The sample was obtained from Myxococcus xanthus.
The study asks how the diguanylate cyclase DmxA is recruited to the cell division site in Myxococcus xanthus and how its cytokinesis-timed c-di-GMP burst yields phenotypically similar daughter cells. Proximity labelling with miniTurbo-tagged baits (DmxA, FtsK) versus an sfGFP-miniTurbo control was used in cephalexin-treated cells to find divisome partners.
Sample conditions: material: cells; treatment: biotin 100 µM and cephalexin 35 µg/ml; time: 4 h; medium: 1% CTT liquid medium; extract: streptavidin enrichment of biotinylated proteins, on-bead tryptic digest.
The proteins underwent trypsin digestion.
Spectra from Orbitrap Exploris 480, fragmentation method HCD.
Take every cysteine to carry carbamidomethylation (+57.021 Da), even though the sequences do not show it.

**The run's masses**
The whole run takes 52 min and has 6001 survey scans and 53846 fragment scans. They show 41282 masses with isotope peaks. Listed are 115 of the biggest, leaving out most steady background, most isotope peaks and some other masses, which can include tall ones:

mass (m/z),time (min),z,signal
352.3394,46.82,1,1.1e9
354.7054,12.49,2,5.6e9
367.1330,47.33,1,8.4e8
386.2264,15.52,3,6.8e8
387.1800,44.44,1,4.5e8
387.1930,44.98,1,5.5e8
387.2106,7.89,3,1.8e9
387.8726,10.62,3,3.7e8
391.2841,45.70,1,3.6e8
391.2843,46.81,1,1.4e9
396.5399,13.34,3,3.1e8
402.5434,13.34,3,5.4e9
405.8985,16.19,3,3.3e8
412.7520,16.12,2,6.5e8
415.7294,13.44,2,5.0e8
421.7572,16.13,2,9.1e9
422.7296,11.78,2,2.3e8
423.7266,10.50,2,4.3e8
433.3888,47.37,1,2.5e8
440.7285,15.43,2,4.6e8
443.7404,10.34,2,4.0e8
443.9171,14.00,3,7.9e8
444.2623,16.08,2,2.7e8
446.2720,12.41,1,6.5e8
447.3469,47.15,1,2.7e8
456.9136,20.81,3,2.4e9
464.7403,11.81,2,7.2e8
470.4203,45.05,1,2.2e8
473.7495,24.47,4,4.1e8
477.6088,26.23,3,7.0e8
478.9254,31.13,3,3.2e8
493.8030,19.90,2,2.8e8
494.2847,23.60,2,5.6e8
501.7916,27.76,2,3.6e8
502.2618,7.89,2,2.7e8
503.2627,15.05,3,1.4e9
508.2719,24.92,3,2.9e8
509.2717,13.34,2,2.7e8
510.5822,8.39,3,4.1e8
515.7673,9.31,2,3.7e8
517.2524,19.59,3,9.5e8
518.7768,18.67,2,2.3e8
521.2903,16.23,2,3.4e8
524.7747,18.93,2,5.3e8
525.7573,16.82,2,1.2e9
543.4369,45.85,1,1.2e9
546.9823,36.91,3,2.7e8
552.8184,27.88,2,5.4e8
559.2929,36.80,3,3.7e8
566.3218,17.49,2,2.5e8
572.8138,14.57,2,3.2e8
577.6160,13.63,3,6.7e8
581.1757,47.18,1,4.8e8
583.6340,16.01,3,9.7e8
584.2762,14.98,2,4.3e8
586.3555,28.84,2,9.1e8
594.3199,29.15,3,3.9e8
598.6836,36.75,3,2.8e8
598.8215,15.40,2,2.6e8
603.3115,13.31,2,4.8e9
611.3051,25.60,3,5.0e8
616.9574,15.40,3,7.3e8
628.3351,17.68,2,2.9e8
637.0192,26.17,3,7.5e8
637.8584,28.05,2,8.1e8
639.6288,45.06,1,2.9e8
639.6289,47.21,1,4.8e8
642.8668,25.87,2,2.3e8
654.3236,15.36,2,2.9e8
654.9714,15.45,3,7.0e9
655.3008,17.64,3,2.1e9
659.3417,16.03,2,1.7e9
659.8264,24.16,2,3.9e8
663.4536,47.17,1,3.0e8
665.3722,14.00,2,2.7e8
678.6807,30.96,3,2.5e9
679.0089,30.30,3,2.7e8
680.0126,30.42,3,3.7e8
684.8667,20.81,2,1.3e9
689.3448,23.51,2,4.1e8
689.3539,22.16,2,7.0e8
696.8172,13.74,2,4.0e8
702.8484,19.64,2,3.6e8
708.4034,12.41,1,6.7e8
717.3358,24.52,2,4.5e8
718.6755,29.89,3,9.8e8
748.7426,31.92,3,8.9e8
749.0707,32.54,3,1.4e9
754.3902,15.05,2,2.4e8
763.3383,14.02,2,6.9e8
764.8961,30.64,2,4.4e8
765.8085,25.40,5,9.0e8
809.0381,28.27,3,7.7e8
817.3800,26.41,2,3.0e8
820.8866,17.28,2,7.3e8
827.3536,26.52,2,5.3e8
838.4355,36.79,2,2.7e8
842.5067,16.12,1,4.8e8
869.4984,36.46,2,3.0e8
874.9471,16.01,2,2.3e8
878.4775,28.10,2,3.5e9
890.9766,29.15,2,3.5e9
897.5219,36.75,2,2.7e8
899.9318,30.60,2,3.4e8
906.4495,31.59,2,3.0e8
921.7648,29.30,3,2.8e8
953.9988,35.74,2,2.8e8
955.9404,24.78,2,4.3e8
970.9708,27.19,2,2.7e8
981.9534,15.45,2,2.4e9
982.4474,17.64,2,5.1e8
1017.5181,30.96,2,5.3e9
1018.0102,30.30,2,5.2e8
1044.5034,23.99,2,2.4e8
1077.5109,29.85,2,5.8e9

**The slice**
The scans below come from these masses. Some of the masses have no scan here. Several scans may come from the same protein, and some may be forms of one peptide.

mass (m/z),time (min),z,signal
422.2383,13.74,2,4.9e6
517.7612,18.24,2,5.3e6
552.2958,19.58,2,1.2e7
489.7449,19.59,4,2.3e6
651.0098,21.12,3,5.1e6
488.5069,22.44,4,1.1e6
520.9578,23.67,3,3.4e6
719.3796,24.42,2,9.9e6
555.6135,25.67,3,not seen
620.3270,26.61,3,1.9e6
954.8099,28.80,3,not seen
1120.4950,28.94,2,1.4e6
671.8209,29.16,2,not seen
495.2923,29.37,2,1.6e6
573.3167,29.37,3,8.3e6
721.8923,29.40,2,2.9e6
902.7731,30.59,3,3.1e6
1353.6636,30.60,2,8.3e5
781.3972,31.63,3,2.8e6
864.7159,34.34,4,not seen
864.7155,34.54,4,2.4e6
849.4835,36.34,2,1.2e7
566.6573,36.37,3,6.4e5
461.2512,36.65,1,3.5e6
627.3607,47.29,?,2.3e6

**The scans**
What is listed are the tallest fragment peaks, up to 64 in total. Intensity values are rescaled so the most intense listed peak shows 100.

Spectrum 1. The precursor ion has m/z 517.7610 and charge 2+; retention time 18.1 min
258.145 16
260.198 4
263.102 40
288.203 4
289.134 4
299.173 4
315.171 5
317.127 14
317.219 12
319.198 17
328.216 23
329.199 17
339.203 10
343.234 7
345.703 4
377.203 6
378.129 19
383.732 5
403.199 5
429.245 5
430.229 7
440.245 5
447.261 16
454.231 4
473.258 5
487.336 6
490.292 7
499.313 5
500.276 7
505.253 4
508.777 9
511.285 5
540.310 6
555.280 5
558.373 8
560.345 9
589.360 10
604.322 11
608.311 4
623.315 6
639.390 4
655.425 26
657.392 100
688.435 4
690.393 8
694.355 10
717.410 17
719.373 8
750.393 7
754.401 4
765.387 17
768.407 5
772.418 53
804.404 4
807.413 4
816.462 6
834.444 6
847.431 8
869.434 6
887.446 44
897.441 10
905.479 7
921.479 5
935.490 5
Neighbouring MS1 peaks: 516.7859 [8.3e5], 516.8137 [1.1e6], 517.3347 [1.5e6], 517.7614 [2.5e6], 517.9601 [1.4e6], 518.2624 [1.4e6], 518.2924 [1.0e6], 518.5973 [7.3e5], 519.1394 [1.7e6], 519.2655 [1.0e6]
Proposed sequence: FDDPLQTAK (0.99)
Assigned peaks: 263.102 [b2] | 319.198 [y3] | 329.199 [y6(2+)] | 339.203 [int(PLQ)] | 378.129 [b3] | 429.245 [y4-18] | 430.229 [y4-17] | 454.231 [int(DPLQ)] | 511.285 [int(PLQTA)] | 560.345 [y5] | 657.392 [y6] | 754.401 [y7-18] | 772.418 [y7] | 869.434 [y8-18] | 887.446 [y8]

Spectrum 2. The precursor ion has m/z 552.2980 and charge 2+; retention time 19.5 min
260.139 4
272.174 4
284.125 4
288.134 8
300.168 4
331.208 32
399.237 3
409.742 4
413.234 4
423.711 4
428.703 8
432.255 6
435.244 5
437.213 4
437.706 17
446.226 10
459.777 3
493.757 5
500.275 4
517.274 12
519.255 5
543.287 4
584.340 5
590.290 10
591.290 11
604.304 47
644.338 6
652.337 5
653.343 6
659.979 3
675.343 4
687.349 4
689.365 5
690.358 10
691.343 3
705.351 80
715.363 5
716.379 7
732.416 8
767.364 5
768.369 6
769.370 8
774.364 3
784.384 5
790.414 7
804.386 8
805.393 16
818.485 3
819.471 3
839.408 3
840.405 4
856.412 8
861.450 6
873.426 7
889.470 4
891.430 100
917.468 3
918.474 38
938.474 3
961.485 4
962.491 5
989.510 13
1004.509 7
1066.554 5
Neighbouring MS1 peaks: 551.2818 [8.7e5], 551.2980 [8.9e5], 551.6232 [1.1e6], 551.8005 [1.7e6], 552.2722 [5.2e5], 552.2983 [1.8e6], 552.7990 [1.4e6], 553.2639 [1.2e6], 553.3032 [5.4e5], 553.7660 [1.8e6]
Proposed sequence: VLWTSADGVR (0.99)
Assigned peaks: 260.139 [int(WT-28)] | 272.174 [int(LW-28)] | 288.134 [int(WT)] | 300.168 [int(LW)] | 331.208 [y3] | 399.237 [b3] | 437.213 [y8-18(2+)] | 437.706 [y8-17(2+)] | 493.757 [y9-18(2+)] | 517.274 [y5] | 543.287 [p-18(2+)] | 604.304 [y6] | 687.349 [y7-18] | 705.351 [y7] | 873.426 [y8-18] | 891.430 [y8] | 1004.509 [y9]

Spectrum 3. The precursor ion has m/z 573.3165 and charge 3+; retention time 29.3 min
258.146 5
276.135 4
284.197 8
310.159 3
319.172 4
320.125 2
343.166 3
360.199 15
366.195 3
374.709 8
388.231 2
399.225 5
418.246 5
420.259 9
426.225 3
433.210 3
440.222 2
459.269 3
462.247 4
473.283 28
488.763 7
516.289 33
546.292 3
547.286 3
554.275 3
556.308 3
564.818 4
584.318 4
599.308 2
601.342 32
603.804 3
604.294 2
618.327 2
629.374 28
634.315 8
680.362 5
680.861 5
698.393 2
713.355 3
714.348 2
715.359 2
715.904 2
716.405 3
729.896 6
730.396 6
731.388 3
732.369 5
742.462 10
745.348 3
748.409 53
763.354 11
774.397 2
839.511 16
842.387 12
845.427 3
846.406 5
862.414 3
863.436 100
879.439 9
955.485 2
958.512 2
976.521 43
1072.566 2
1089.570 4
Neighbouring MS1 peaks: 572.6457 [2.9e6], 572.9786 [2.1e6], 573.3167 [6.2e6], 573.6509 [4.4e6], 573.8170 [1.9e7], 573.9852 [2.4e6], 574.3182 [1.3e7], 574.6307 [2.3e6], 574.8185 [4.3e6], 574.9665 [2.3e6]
Proposed sequence: FKNEVNFPLLGANVR (0.99)
Assigned peaks: 284.197 [int(LLG)] | 388.231 [y3] | 420.259 [y8(2+)] | 440.222 [b7(2+)] | 459.269 [y4] | 516.289 [y5] | 618.327 [b5] | 629.374 [y6] | 732.369 [b6] | 742.462 [y7] | 839.511 [y8] | 862.414 [b7-17] | 879.439 [b7] | 1089.570 [b9]

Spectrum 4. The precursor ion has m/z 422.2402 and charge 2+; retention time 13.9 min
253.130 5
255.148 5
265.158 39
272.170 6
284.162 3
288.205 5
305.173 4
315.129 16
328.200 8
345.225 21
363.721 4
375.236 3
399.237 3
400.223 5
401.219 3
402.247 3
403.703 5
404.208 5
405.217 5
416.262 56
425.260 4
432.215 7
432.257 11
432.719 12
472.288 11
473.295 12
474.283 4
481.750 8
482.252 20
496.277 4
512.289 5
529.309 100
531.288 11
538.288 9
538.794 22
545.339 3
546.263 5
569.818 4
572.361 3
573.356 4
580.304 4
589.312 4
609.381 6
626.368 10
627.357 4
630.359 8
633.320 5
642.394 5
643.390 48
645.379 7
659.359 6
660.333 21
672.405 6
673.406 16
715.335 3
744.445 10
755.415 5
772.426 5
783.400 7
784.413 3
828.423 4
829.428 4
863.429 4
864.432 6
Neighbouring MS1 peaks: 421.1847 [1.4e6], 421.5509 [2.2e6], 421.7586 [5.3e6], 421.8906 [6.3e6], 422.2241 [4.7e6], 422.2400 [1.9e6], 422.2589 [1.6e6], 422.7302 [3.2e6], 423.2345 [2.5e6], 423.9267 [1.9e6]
Proposed sequence: AENIAGLR (0.90)
Assigned peaks: 288.205 [y2] | 315.129 [b3] | 328.200 [y3-17] | 345.225 [y3] | 399.237 [y4-17] | 416.262 [y4] | 626.368 [y6-17] | 643.390 [y6] | 755.415 [y7-17] | 772.426 [y7]

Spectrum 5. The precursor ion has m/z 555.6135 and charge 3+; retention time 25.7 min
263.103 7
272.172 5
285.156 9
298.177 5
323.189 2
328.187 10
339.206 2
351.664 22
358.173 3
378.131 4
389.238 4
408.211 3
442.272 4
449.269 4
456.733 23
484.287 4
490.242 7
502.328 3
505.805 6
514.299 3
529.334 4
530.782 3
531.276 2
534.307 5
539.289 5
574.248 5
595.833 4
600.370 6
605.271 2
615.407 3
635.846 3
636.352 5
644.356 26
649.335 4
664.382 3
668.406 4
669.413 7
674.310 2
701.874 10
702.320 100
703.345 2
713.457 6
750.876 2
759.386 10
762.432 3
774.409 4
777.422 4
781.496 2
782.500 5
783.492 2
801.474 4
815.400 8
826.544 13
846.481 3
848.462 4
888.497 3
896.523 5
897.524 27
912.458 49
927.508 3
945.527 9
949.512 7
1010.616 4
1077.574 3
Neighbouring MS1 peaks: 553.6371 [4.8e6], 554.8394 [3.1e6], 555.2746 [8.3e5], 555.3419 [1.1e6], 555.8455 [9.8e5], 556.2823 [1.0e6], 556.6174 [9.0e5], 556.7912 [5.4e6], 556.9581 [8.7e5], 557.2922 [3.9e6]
Against scan 1, the neutral mass is about 630.31 Da heavier. The peaks in common include that scan's b2 and b3. Moved by the same mass, divided by the ion's charge: scan 1's y3 to 949.512 (y8 here), y6(2+) to 644.356 (y11(2+) here).
Proposed sequence: FDDPLQTAKDYVPR (0.99)
Assigned peaks: 263.103 [b2] | 272.172 [y2] | 339.206 [int(PLQ)] | 378.131 [b3] | 530.782 [y9-17(2+)] | 534.307 [y4] | 539.289 [y9(2+)] | 595.833 [y10(2+)] | 635.846 [y11-17(2+)] | 644.356 [y11(2+)] | 649.335 [y5] | 701.874 [y12(2+)] | 750.876 [y13-17(2+)] | 759.386 [y13(2+)] | 777.422 [y6] | 848.462 [y7] | 949.512 [y8] | 1077.574 [y9]
Further peaks fit a co-eluting peptide: SEATNAFGSGELILEK (3+), giving 389.238 [y3] | 502.328 [y4] | 574.248 [b6] | 615.407 [y5] | 801.474 [y7] | 945.527 [y9]

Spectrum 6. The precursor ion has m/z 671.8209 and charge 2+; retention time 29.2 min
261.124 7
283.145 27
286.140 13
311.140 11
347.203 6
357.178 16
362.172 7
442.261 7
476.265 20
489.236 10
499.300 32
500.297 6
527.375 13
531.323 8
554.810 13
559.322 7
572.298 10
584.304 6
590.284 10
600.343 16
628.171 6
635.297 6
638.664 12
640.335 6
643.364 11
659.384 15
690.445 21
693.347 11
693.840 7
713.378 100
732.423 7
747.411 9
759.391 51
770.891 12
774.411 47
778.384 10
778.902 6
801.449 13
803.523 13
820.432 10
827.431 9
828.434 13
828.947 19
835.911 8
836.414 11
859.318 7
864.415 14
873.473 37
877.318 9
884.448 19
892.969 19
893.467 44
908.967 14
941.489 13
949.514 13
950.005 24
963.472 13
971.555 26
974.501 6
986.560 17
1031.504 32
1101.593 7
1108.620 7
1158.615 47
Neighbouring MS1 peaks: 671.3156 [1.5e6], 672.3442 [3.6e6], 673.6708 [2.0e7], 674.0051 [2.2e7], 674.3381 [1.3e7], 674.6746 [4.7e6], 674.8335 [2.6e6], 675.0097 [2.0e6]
Proposed sequence: YFGSQPWPFGR at M+1 (0.60)
Assigned peaks: 283.145 [a2] | 311.140 [b2] | 476.265 [y4] | 759.391 [y6] | 974.501 [y8] | 1031.504 [y9]

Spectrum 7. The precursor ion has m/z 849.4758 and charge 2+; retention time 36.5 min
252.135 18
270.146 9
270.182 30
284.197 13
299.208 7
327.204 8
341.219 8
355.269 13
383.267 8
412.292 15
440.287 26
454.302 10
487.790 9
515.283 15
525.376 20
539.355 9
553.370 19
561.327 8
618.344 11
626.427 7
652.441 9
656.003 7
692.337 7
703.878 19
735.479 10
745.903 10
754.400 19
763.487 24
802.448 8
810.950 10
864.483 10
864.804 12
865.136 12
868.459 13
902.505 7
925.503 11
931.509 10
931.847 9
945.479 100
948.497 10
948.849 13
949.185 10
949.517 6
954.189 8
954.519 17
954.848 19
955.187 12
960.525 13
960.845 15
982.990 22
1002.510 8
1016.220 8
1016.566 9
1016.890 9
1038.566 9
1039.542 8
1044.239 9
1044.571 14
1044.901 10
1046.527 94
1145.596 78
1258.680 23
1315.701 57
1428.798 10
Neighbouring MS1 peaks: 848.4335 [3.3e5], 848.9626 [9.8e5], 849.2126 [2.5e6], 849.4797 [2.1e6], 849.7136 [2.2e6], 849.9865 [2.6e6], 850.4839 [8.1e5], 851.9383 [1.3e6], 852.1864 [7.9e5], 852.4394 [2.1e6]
Proposed sequence: VGILGLVTPGVTTWER (0.90)
Assigned peaks: 270.182 [b3] | 284.197 [int(GIL)] | 341.219 [int(GILG)] | 355.269 [a4] | 383.267 [b4] | 412.292 [a5] | 440.287 [b5] | 525.376 [a6] | 553.370 [b6] | 652.441 [b7] | 692.337 [y5] | 735.479 [b8-18] | 945.479 [y8] | 1046.527 [y9] | 1145.596 [y10] | 1258.680 [y11] | 1315.701 [y12] | 1428.798 [y13]

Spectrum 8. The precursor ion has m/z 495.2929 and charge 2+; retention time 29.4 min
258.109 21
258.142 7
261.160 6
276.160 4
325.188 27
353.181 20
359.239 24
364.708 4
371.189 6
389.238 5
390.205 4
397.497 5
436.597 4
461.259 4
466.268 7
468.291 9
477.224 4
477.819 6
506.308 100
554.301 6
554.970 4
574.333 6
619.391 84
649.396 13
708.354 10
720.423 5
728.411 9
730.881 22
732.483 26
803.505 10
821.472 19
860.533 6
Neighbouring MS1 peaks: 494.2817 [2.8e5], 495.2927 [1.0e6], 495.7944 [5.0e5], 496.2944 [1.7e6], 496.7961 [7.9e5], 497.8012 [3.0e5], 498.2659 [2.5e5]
Proposed sequence: EGALLFLAR (0.99)
Assigned peaks: 258.109 [b3] | 261.160 [int(LF)] | 353.181 [b4-18] | 359.239 [y3] | 371.189 [b4] | 466.268 [b5-18] | 506.308 [y4] | 619.391 [y5] | 732.483 [y6] | 803.505 [y7] | 860.533 [y8]

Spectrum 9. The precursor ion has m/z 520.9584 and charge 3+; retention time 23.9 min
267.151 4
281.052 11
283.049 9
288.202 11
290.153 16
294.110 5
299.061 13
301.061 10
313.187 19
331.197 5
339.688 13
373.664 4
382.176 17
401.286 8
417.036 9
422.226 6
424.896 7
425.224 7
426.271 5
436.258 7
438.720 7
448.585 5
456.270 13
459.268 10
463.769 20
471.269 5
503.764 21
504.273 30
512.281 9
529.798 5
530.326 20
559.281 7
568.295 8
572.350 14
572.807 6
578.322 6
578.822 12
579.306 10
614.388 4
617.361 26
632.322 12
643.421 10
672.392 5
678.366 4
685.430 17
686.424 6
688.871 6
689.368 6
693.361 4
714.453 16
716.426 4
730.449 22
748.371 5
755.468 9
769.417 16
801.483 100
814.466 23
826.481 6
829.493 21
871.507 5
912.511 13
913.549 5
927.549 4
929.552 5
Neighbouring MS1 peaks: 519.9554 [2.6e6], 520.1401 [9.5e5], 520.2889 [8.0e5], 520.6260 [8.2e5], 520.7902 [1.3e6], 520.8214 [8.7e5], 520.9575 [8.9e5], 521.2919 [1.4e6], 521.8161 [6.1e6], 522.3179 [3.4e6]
Proposed sequence: QRHPEDIIINAVR (0.90)
Assigned peaks: 267.151 [b2-18] | 373.664 [b6-17(2+)] | 382.176 [b6(2+)] | 422.226 [b3] | 438.720 [b7(2+)] | 459.268 [y4] | 572.350 [y5] | 685.430 [y6] | 913.549 [y8]
Further peaks fit a co-eluting peptide: LQALISEIR (2+), giving 288.202 [y2] | 313.187 [b3] | 426.271 [b4] | 617.361 [y5] | 730.449 [y6] | 801.483 [y7]

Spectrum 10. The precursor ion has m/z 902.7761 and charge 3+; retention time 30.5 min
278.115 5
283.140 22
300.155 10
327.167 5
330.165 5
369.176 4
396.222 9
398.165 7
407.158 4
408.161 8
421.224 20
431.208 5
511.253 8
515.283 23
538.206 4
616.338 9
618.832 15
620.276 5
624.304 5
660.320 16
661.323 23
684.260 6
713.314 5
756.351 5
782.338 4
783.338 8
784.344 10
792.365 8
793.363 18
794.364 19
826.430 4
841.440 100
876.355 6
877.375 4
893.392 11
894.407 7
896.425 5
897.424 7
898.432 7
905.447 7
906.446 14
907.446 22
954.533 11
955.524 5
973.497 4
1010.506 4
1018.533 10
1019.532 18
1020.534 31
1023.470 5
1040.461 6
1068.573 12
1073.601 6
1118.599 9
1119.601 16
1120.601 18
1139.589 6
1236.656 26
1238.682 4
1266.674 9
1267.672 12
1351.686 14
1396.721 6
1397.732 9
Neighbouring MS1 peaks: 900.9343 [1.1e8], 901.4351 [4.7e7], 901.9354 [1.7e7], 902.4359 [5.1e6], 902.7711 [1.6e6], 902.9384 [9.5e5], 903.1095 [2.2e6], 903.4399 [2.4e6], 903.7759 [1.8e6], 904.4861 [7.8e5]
Proposed sequence: AVEMNANYFTTIDPANLPQTPAEAK (0.90)
Assigned peaks: 283.140 [int(PAN)] | 300.155 [b3] | 327.167 [int(PQT)] | 330.165 [y3-17] | 369.176 [int(PAEA)] | 396.222 [int(PANL)] | 398.165 [int(DPAN)] | 421.224 [y8(2+)] | 515.283 [y5] | 616.338 [y6] | 618.832 [y12(2+)] | 624.304 [int(PQTPAE)] | 841.440 [y8] | 876.355 [b8-17] | 893.392 [b8] | 954.533 [y9] | 1040.461 [b9] | 1068.573 [y10] | 1236.656 [y12] | 1351.686 [y13]

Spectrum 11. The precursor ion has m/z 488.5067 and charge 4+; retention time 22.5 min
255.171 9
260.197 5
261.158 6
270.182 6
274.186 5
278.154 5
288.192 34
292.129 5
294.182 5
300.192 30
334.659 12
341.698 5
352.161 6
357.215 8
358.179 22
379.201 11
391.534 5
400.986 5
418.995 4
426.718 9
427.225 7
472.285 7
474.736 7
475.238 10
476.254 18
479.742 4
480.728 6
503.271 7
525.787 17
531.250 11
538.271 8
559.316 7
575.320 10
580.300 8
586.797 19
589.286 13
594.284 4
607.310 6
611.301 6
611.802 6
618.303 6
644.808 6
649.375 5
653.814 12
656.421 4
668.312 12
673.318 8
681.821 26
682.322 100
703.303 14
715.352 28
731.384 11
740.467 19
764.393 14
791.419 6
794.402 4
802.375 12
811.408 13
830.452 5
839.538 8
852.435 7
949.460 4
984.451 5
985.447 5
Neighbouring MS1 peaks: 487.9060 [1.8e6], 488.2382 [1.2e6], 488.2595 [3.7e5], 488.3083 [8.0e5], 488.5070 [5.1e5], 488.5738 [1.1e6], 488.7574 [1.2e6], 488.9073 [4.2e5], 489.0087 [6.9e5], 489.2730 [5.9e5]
Proposed sequence: MKEAGADVVVVAIHSGPDR (0.90)
Assigned peaks: 334.659 [y6(2+)] | 352.161 [b7(2+)] | 426.718 [y8(2+)] | 476.254 [y9(2+)] | 503.271 [b15(3+)] | 525.787 [y10(2+)] | 531.250 [y5] | 575.320 [y11(2+)] | 668.312 [y6] | 703.303 [b7] | 802.375 [b8] | 852.435 [y8]

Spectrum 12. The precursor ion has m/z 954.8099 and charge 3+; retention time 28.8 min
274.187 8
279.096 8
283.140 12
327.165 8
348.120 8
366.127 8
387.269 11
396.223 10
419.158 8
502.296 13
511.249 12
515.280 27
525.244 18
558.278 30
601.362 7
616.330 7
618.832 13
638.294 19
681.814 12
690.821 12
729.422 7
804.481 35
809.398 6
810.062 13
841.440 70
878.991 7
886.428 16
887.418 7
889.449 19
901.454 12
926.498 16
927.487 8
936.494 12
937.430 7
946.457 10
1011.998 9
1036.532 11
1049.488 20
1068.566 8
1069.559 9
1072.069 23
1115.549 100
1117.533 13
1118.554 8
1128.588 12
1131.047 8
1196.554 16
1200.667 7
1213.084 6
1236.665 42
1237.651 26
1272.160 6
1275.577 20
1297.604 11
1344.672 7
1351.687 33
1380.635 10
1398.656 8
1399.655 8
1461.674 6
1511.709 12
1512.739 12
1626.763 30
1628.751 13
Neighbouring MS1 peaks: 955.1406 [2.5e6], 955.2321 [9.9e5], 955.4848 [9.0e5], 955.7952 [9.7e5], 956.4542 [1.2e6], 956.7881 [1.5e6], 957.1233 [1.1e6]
Compared with scan 10, the neutral mass is about 156.10 Da heavier. Shared peaks include that scan's y5, y6, y8, y10, y12, y12(2+) and y13. Moved by the same mass: that scan's b8 to 1049.488 (b9 here), b9 to 1196.554 (b10 here).
Proposed sequence: RAVEMNANYFTTIDPANLPQTPAEAK (0.90)
Assigned peaks: 283.140 [int(PAN)] | 327.165 [int(PQT)] | 396.223 [int(PANL)] | 515.280 [y5] | 525.244 [b9(2+)] | 616.330 [y6] | 618.832 [y12(2+)] | 690.821 [b12-18(2+)] | 841.440 [y8] | 886.428 [b8] | 1049.488 [b9] | 1068.566 [y10] | 1115.549 [b20-17(2+)] | 1196.554 [b10] | 1236.665 [y12] | 1297.604 [b11] | 1344.672 [y25-18(2+)] | 1351.687 [y13] | 1380.635 [b12-18] | 1398.656 [b12] | 1399.655 [b12 M+1] | 1511.709 [b13] | 1626.763 [b14]
Further peaks fit a co-eluting peptide: VLLHNNLPGLESQGGKVDAEALTGQCPECQVDLVR (4+), giving 274.187 [y2] | 387.269 [y3] | 502.296 [y4] | 729.422 [y6] | 1200.667 [b11] | 1275.577 [y10]

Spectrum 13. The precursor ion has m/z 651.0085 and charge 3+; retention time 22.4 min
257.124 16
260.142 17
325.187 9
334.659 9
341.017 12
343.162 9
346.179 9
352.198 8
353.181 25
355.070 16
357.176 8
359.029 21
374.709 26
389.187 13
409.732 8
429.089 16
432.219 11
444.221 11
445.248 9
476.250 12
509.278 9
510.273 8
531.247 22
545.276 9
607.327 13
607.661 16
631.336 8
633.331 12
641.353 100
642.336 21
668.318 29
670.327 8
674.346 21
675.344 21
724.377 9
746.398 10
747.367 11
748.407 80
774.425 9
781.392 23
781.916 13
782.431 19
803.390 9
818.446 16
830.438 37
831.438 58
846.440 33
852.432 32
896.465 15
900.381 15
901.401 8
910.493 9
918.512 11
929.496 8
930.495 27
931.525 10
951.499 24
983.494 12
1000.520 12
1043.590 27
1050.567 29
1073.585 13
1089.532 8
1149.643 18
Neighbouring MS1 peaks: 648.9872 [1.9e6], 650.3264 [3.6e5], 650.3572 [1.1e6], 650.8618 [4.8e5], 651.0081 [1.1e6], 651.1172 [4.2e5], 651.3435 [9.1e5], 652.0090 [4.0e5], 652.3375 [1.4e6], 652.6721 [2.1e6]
Same neutral mass as scan 11, in a different charge state and at about the same time. Recurring here: scan 11's y5, y6, y6(2+), y8 and y9(2+).
Proposed sequence: MKEAGADVVVVAIHSGPDR (0.99)
Assigned peaks: 257.124 [y5-18(2+)] | 260.142 [b2] | 334.659 [y6(2+)] | 343.162 [int(GADV)] | 389.187 [b3] | 444.221 [y4] | 476.250 [y9(2+)] | 531.247 [y5] | 607.327 [y18(3+)] | 607.661 [y18(3+) M+1] | 668.318 [y6] | 746.398 [y15(2+)] | 781.392 [y7] | 781.916 [y16(2+)] | 831.438 [b17(2+)] | 846.440 [y17(2+)] | 852.432 [y8] | 910.493 [y18(2+)] | 951.499 [y9] | 983.494 [b10-17] | 1000.520 [b10] | 1050.567 [y10] | 1149.643 [y11]
Further peaks fit a co-eluting peptide: VM[Oxidation]VVVSDTGQGIPPEHLR (3+), giving 346.179 [b3] | 445.248 [b4] | 748.407 [y6] | 918.512 [y8]

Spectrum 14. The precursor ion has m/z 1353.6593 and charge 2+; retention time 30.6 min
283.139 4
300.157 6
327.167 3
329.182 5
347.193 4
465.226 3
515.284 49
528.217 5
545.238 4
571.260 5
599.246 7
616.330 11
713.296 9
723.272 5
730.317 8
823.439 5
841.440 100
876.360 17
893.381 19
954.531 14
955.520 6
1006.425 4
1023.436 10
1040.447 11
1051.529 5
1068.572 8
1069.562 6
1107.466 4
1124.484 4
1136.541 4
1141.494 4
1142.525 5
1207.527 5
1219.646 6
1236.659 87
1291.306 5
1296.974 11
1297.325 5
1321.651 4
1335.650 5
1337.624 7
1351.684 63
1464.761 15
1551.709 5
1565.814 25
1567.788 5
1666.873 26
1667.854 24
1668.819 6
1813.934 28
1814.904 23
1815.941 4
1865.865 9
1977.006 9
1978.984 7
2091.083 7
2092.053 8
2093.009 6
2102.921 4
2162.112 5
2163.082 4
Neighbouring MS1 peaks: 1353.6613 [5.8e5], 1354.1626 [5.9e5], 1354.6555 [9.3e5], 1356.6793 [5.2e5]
Same neutral mass as scan 10, at another charge and at about the same time. Shared peaks include that scan's b9, y5, y6, y8, y9, y10, y12 and y13.
Proposed sequence: AVEMNANYFTTIDPANLPQTPAEAK (0.99)
Assigned peaks: 283.139 [int(PAN)] | 300.157 [b3] | 327.167 [int(PQT)] | 329.182 [y3-18] | 347.193 [y3] | 515.284 [y5] | 528.217 [b5-17] | 545.238 [b5] | 599.246 [b6-17] | 616.330 [y6] | 713.296 [b7-17] | 730.317 [b7] | 823.439 [y8-18] | 841.440 [y8] | 876.360 [b8-17] | 893.381 [b8] | 954.531 [y9] | 1023.436 [b9-17] | 1040.447 [b9] | 1051.529 [y10-17] | 1068.572 [y10] | 1124.484 [b10-17] | 1141.494 [b10] | 1219.646 [y12-17] | 1236.659 [y12] | 1337.624 [b12-18] | 1351.684 [y13] | 1464.761 [y14] | 1565.814 [y15] | 1666.873 [y16] | 1813.934 [y17] | 1865.865 [b17] | 1977.006 [y18] | 2162.112 [y20]

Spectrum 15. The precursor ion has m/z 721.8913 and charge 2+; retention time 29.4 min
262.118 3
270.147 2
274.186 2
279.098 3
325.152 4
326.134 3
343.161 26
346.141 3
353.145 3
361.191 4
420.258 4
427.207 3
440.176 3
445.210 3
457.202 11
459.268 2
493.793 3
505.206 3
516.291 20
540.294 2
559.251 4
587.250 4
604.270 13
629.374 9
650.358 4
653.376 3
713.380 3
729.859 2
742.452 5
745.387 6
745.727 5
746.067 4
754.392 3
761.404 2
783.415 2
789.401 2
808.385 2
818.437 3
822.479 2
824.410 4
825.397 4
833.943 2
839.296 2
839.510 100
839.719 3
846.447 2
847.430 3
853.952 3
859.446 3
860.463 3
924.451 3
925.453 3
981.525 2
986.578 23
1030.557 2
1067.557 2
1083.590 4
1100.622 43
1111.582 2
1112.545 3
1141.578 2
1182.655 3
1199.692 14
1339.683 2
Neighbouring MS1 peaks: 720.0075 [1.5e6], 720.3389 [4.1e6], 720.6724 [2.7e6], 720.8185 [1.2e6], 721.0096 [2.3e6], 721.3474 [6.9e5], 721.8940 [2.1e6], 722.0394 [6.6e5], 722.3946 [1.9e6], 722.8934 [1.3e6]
Relative to scan 3, the neutral mass is about 275.16 Da lighter. Shared peaks include scan 3's y4, y5, y6, y7, y8 and y8(2+). Shifted by that mass: that scan's b5 to 343.161 (b3 here), b6 to 457.202 (b4 here), b7 to 604.270 (b5 here).
Proposed sequence: NEVNFPLLGANVR (0.99)
Assigned peaks: 262.118 [int(NF)] | 274.186 [y2] | 325.152 [b3-18] | 326.134 [b3-17] | 343.161 [b3] | 420.258 [y8(2+)] | 440.176 [b4-17] | 457.202 [b4] | 459.268 [y4] | 493.793 [y9(2+)] | 516.291 [y5] | 587.250 [b5-17] | 604.270 [b5] | 629.374 [y6] | 713.380 [p-17(2+)] | 742.452 [y7] | 822.479 [y8-17] | 839.510 [y8] | 986.578 [y9] | 1083.590 [y10-17] | 1100.622 [y10] | 1182.655 [y11-17] | 1199.692 [y11]

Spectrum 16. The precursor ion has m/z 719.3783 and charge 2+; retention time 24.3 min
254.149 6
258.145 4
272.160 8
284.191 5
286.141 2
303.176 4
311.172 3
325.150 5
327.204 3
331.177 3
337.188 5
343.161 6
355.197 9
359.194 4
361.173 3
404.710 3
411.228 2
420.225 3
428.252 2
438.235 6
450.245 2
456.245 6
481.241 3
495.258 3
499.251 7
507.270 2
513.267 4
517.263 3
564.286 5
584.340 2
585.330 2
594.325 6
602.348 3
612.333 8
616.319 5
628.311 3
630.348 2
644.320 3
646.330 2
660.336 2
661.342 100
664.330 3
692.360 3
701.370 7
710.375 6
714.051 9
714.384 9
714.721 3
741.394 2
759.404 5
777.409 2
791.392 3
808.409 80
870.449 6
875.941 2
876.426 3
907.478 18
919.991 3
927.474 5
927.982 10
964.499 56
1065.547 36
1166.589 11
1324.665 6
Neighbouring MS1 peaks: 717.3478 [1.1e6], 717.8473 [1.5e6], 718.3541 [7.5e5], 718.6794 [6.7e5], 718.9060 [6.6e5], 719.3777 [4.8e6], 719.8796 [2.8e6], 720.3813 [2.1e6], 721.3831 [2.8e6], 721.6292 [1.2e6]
Proposed sequence: IGTTTGVFPGGFAGR (0.99)
Assigned peaks: 254.149 [b3-18] | 258.145 [int(TGV)] | 272.160 [b3] | 303.176 [y3] | 331.177 [y7(2+)] | 355.197 [b4-18] | 359.194 [int(TTGV)] | 361.173 [int(GTTT)] | 404.710 [y8(2+)] | 450.245 [y4] | 456.245 [b5-18] | 507.270 [y5] | 513.267 [b6-18] | 564.286 [y6] | 602.348 [a7] | 612.333 [b7-18] | 630.348 [b7] | 644.320 [y7-17] | 661.342 [y7] | 710.375 [p-18(2+)] | 759.404 [b8-18] | 777.409 [b8] | 791.392 [y8-17] | 808.409 [y8] | 907.478 [y9] | 964.499 [y10] | 1065.547 [y11] | 1166.589 [y12] | 1324.665 [y14]

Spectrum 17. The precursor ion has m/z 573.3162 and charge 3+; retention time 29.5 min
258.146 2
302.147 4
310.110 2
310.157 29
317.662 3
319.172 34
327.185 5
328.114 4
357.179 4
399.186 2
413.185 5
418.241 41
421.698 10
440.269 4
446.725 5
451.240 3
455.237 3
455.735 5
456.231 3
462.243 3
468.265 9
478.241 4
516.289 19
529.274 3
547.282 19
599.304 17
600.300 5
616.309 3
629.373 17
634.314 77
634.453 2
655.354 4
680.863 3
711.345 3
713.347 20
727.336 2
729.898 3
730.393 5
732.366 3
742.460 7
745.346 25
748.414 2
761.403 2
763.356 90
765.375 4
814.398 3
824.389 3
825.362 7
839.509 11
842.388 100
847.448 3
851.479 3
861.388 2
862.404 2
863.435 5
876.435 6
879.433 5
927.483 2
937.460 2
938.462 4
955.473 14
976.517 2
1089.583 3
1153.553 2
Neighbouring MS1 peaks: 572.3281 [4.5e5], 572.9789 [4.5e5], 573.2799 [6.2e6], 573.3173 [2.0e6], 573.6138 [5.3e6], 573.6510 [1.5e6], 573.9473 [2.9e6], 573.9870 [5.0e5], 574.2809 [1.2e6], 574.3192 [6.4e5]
Same precursor as scan 3 and at about the same time. Shared peaks include scan 3's b6, b7, b9, y5, y6, y7 and y8.
Proposed sequence: FKNEVNFPLLGANVR (0.90)
Assigned peaks: 516.289 [y5] | 629.373 [y6] | 732.366 [b6] | 742.460 [y7] | 839.509 [y8] | 862.404 [b7-17] | 879.433 [b7] | 1089.583 [b9]

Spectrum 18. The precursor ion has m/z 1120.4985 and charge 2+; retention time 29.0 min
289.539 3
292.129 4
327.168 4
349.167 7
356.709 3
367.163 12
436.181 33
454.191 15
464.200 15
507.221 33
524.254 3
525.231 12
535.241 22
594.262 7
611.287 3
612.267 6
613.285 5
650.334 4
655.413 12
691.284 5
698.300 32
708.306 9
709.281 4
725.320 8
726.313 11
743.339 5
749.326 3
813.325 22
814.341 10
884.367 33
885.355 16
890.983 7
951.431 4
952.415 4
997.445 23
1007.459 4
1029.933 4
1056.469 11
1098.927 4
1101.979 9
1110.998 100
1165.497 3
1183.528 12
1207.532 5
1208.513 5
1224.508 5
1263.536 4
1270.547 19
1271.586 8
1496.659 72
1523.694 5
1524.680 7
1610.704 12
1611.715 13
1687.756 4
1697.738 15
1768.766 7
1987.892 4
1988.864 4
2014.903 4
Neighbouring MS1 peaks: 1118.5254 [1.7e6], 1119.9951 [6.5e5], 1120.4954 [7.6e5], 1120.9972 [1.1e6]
Proposed sequence: QPTGSASNPESWLADYADDSK at M+1 (0.99)
Assigned peaks: 327.168 [b3] | 349.167 [y3] | 367.163 [b4-17] | 454.191 [b5-17] | 464.200 [y4] | 524.254 [b6-18] | 525.231 [b6-17] | 535.241 [y5] | 611.287 [b7-18] | 612.267 [b7-17] | 698.300 [y6] | 725.320 [b8-18] | 726.313 [b8-17] | 743.339 [b8] | 813.325 [y7] | 884.367 [y8] | 951.431 [b10-18] | 952.415 [b10-17] | 997.445 [y9] | 1056.469 [b11] | 1110.998 [p-18(2+)] | 1183.528 [y10] | 1270.547 [y11] | 1496.659 [y13] | 1523.694 [b15-18] | 1524.680 [b15-17] | 1610.704 [y14] | 1611.715 [y14 M+1] | 1687.756 [b16-17] | 1697.738 [y15] | 1768.766 [y16]

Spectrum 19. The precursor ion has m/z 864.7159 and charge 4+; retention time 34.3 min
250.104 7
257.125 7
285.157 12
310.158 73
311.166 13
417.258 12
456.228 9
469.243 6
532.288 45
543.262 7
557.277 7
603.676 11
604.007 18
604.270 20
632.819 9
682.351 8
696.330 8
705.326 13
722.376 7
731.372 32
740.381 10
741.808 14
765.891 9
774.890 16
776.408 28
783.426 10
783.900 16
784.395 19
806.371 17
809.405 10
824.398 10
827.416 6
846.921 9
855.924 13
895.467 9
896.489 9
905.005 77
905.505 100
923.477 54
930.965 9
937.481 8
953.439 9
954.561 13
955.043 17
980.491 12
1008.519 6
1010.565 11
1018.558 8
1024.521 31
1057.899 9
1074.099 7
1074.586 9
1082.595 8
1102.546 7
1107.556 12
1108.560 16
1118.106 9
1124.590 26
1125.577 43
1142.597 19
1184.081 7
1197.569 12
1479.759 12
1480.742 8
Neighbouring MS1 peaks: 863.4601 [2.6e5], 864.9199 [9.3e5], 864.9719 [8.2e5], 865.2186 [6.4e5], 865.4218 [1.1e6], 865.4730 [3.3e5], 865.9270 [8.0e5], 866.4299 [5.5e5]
Proposed sequence: GNLPGENQAVQIAQQVPGVDVLLTGHTHQPIPK (0.60)
Assigned peaks: 285.157 [b3] | 603.676 [y17(3+)] | 604.007 [y17(3+) M+1] | 783.426 [y22(3+)] | 896.489 [y17-17(2+)] | 905.005 [y17(2+)] | 905.505 [y17(2+) M+1] | 980.491 [b10] | 1018.558 [y19(2+)] | 1057.899 [y30(3+)] | 1074.099 [y20-17(2+)] | 1082.595 [y20(2+)] | 1108.560 [b11] | 1118.106 [y21(2+)]

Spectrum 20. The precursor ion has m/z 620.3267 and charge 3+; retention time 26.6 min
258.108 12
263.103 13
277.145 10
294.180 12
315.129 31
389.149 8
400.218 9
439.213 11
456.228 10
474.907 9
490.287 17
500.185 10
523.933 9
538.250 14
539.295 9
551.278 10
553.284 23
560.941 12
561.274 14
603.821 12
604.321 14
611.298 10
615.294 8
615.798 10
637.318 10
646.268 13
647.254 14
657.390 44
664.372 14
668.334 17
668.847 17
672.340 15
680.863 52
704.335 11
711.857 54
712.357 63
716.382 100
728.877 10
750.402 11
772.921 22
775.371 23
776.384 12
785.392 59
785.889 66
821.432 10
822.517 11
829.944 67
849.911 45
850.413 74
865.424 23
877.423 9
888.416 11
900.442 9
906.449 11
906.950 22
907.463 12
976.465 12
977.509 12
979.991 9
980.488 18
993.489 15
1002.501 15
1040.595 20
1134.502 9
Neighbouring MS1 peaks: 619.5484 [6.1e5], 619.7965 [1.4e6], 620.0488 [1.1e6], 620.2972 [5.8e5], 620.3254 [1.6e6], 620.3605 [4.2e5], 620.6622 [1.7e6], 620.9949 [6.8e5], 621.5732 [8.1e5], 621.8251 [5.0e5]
Proposed sequence: AENIAGLRFDDPLQTAK (0.90)
Assigned peaks: 315.129 [b3] | 657.390 [y6] | 680.863 [y12(2+)] | 716.382 [y13(2+)] | 772.921 [y14(2+)] | 821.432 [y15-17(2+)] | 829.944 [y15(2+)]

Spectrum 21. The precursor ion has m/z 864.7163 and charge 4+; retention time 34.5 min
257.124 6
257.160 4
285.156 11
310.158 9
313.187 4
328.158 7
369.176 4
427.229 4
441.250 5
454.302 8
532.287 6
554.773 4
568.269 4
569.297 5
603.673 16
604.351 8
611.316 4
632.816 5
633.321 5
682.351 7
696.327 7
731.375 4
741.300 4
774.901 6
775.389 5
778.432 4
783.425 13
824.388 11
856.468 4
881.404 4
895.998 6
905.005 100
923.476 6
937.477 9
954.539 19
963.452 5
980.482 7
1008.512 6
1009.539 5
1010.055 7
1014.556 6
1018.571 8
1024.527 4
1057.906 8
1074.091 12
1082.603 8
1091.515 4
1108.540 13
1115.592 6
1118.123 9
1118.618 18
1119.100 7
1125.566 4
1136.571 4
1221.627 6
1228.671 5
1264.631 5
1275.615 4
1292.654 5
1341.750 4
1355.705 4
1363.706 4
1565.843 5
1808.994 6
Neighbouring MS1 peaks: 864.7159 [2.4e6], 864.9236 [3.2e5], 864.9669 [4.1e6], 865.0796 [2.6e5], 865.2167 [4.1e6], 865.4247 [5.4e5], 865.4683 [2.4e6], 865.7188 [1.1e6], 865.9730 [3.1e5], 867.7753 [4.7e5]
Proposed sequence: GNLPGENQAVQIAQQVPGVDVLLTGHTHQPIPK (0.99)
Assigned peaks: 257.124 [int(QQ)] | 257.160 [a3] | 285.156 [b3] | 313.187 [int(QIA)] | 369.176 [int(PGVD)] | 427.229 [int(QAVQ)] | 454.302 [y4] | 568.269 [b6] | 603.673 [y17(3+)] | 778.432 [y14(2+)] | 856.468 [y16(2+)] | 881.404 [b9] | 895.998 [y17-18(2+)] | 905.005 [y17(2+)] | 954.539 [y18(2+)] | 963.452 [b10-17] | 980.482 [b10] | 1010.055 [y19-17(2+)] | 1014.556 [y9] | 1018.571 [y19(2+)] | 1057.906 [y30(3+)] | 1074.091 [y20-17(2+)] | 1082.603 [y20(2+)] | 1091.515 [b11-17] | 1108.540 [b11] | 1115.592 [y10] | 1118.123 [y21(2+)] | 1118.618 [y21(2+) M+1] | 1221.627 [b12] | 1228.671 [y11] | 1275.615 [b13-17] | 1292.654 [b13] | 1341.750 [y12] | 1808.994 [y17]

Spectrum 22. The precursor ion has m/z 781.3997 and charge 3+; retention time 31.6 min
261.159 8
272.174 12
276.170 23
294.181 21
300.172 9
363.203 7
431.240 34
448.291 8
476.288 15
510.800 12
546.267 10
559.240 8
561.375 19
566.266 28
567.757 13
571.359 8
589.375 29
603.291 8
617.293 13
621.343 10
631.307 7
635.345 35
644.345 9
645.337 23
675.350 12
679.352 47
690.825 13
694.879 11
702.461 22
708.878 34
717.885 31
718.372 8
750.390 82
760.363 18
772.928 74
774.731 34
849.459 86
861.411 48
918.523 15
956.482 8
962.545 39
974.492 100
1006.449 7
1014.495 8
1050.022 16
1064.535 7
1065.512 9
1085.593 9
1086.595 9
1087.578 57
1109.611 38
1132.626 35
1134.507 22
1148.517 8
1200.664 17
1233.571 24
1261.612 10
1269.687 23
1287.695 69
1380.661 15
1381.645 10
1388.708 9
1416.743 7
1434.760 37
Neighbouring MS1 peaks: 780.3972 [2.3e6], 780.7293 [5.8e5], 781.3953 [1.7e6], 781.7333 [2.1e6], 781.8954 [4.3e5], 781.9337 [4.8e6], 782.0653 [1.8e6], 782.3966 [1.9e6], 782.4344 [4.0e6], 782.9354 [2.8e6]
Proposed sequence: FKGNEVTDDQVFIVAINNYR (0.99)
Assigned peaks: 276.170 [b2] | 566.266 [y4] | 567.757 [b10(2+)] | 617.293 [b11(2+)] | 675.350 [b6] | 679.352 [y5] | 690.825 [b12(2+)] | 750.390 [y6] | 849.459 [y7] | 962.545 [y8] | 1006.449 [b9] | 1109.611 [y9] | 1134.507 [b10] | 1233.571 [b11] | 1380.661 [b12]
Further peaks fit a co-eluting peptide: KFSLILTDVDHFK (2+), giving 294.181 [y2] | 363.203 [b3] | 431.240 [y3] | 476.288 [b4] | 546.267 [y4] | 589.375 [b5] | 645.337 [y5] | 702.461 [b6] | 760.363 [y6] | 861.411 [y7] | 974.492 [y8] | 1087.578 [y9] | 1132.626 [b10] | 1200.664 [y10] | 1269.687 [b11] | 1287.695 [y11] | 1434.760 [y12]

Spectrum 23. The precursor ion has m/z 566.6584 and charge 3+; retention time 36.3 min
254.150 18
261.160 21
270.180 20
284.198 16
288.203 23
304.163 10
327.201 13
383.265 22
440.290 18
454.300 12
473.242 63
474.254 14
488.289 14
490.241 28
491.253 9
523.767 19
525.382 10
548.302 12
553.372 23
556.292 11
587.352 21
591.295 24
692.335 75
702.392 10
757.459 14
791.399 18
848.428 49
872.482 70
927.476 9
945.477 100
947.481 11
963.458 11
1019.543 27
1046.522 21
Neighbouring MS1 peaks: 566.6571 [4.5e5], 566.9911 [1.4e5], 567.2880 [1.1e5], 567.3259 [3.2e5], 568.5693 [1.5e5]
The same neutral mass as scan 7, at another charge and at about the same time. Shared peaks include scan 7's b3, b4, b5, b6, y5, y8 and y9.
Proposed sequence: VGILGLVTPGVTTWER (0.99)
Assigned peaks: 254.150 [int(PGV)] | 270.180 [b3] | 284.198 [int(GIL)] | 304.163 [y2] | 383.265 [b4] | 440.290 [b5] | 473.242 [y8(2+)] | 490.241 [y3] | 523.767 [y9(2+)] | 553.372 [b6] | 591.295 [y4] | 692.335 [y5] | 791.399 [y6] | 848.428 [y7] | 927.476 [y8-18] | 945.477 [y8] | 1046.522 [y9]

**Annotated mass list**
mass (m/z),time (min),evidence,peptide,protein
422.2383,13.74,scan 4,AENIAGLR,"2',3'-cyclic-nucleotide 2'-phosphodiesterase (Q1CYX8)"
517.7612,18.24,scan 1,FDDPLQTAK,"2',3'-cyclic-nucleotide 2'-phosphodiesterase (Q1CYX8)"
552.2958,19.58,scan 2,VLWTSADGVR,"2',3'-cyclic-nucleotide 2'-phosphodiesterase (Q1CYX8)"
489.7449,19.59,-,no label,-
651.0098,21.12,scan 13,MKEAGADVVVVAIHSGPDR,"2',3'-cyclic-nucleotide 2'-phosphodiesterase (Q1CYX8)"
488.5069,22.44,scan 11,MKEAGADVVVVAIHSGPDR,"2',3'-cyclic-nucleotide 2'-phosphodiesterase (Q1CYX8)"
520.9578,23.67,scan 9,QRHPEDIIINAVR,rplM
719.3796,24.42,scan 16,IGTTTGVFPGGFAGR,"2',3'-cyclic-nucleotide 2'-phosphodiesterase (Q1CYX8)"
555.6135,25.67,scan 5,FDDPLQTAKDYVPR,"2',3'-cyclic-nucleotide 2'-phosphodiesterase (Q1CYX8)"
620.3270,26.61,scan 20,AENIAGLRFDDPLQTAK,"2',3'-cyclic-nucleotide 2'-phosphodiesterase (Q1CYX8)"
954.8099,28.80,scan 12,RAVEMNANYFTTIDPANLPQTPAEAK,"2',3'-cyclic-nucleotide 2'-phosphodiesterase (Q1CYX8)"
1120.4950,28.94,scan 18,QPTGSASNPESWLADYADDSK at M+1,"2',3'-cyclic-nucleotide 2'-phosphodiesterase (Q1CYX8)"
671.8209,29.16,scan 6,YFGSQPWPFGR at M+1 (uncertain),"nudC, if the peptide is right"
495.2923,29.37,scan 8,EGALLFLAR,nudC
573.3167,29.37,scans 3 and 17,FKNEVNFPLLGANVR,"2',3'-cyclic-nucleotide 2'-phosphodiesterase (Q1CYX8)"
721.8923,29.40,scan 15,NEVNFPLLGANVR,"2',3'-cyclic-nucleotide 2'-phosphodiesterase (Q1CYX8)"
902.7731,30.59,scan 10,AVEMNANYFTTIDPANLPQTPAEAK,"2',3'-cyclic-nucleotide 2'-phosphodiesterase (Q1CYX8)"
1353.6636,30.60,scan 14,AVEMNANYFTTIDPANLPQTPAEAK,"2',3'-cyclic-nucleotide 2'-phosphodiesterase (Q1CYX8)"
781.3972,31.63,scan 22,FKGNEVTDDQVFIVAINNYR,"2',3'-cyclic-nucleotide 2'-phosphodiesterase (Q1CYX8)"
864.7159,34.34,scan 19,GNLPGENQAVQIAQQVPGVDVLLTGHTHQPIPK (uncertain),"2',3'-cyclic-nucleotide 2'-phosphodiesterase (Q1CYX8), if the peptide is right"
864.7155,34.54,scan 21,GNLPGENQAVQIAQQVPGVDVLLTGHTHQPIPK,"2',3'-cyclic-nucleotide 2'-phosphodiesterase (Q1CYX8)"
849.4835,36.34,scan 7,VGILGLVTPGVTTWER,"2',3'-cyclic-nucleotide 2'-phosphodiesterase (Q1CYX8)"
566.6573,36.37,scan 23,VGILGLVTPGVTTWER,"2',3'-cyclic-nucleotide 2'-phosphodiesterase (Q1CYX8)"
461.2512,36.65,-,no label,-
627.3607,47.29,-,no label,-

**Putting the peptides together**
- Scans 1, 2, 3, 4, 5, 7, 10, 11, 12, 13, 14, 15, 16, 17, 18, 20, 21, 22 and 23: 15 peptides of 2',3'-cyclic-nucleotide 2'-phosphodiesterase (MXAN_6266, Q1CYX8). These scans cover residues 135-149, 171-248, 253-285, 363-377, 448-473, 509-528 and 543-552 of its 602 residues. Scan 19 may belong here too.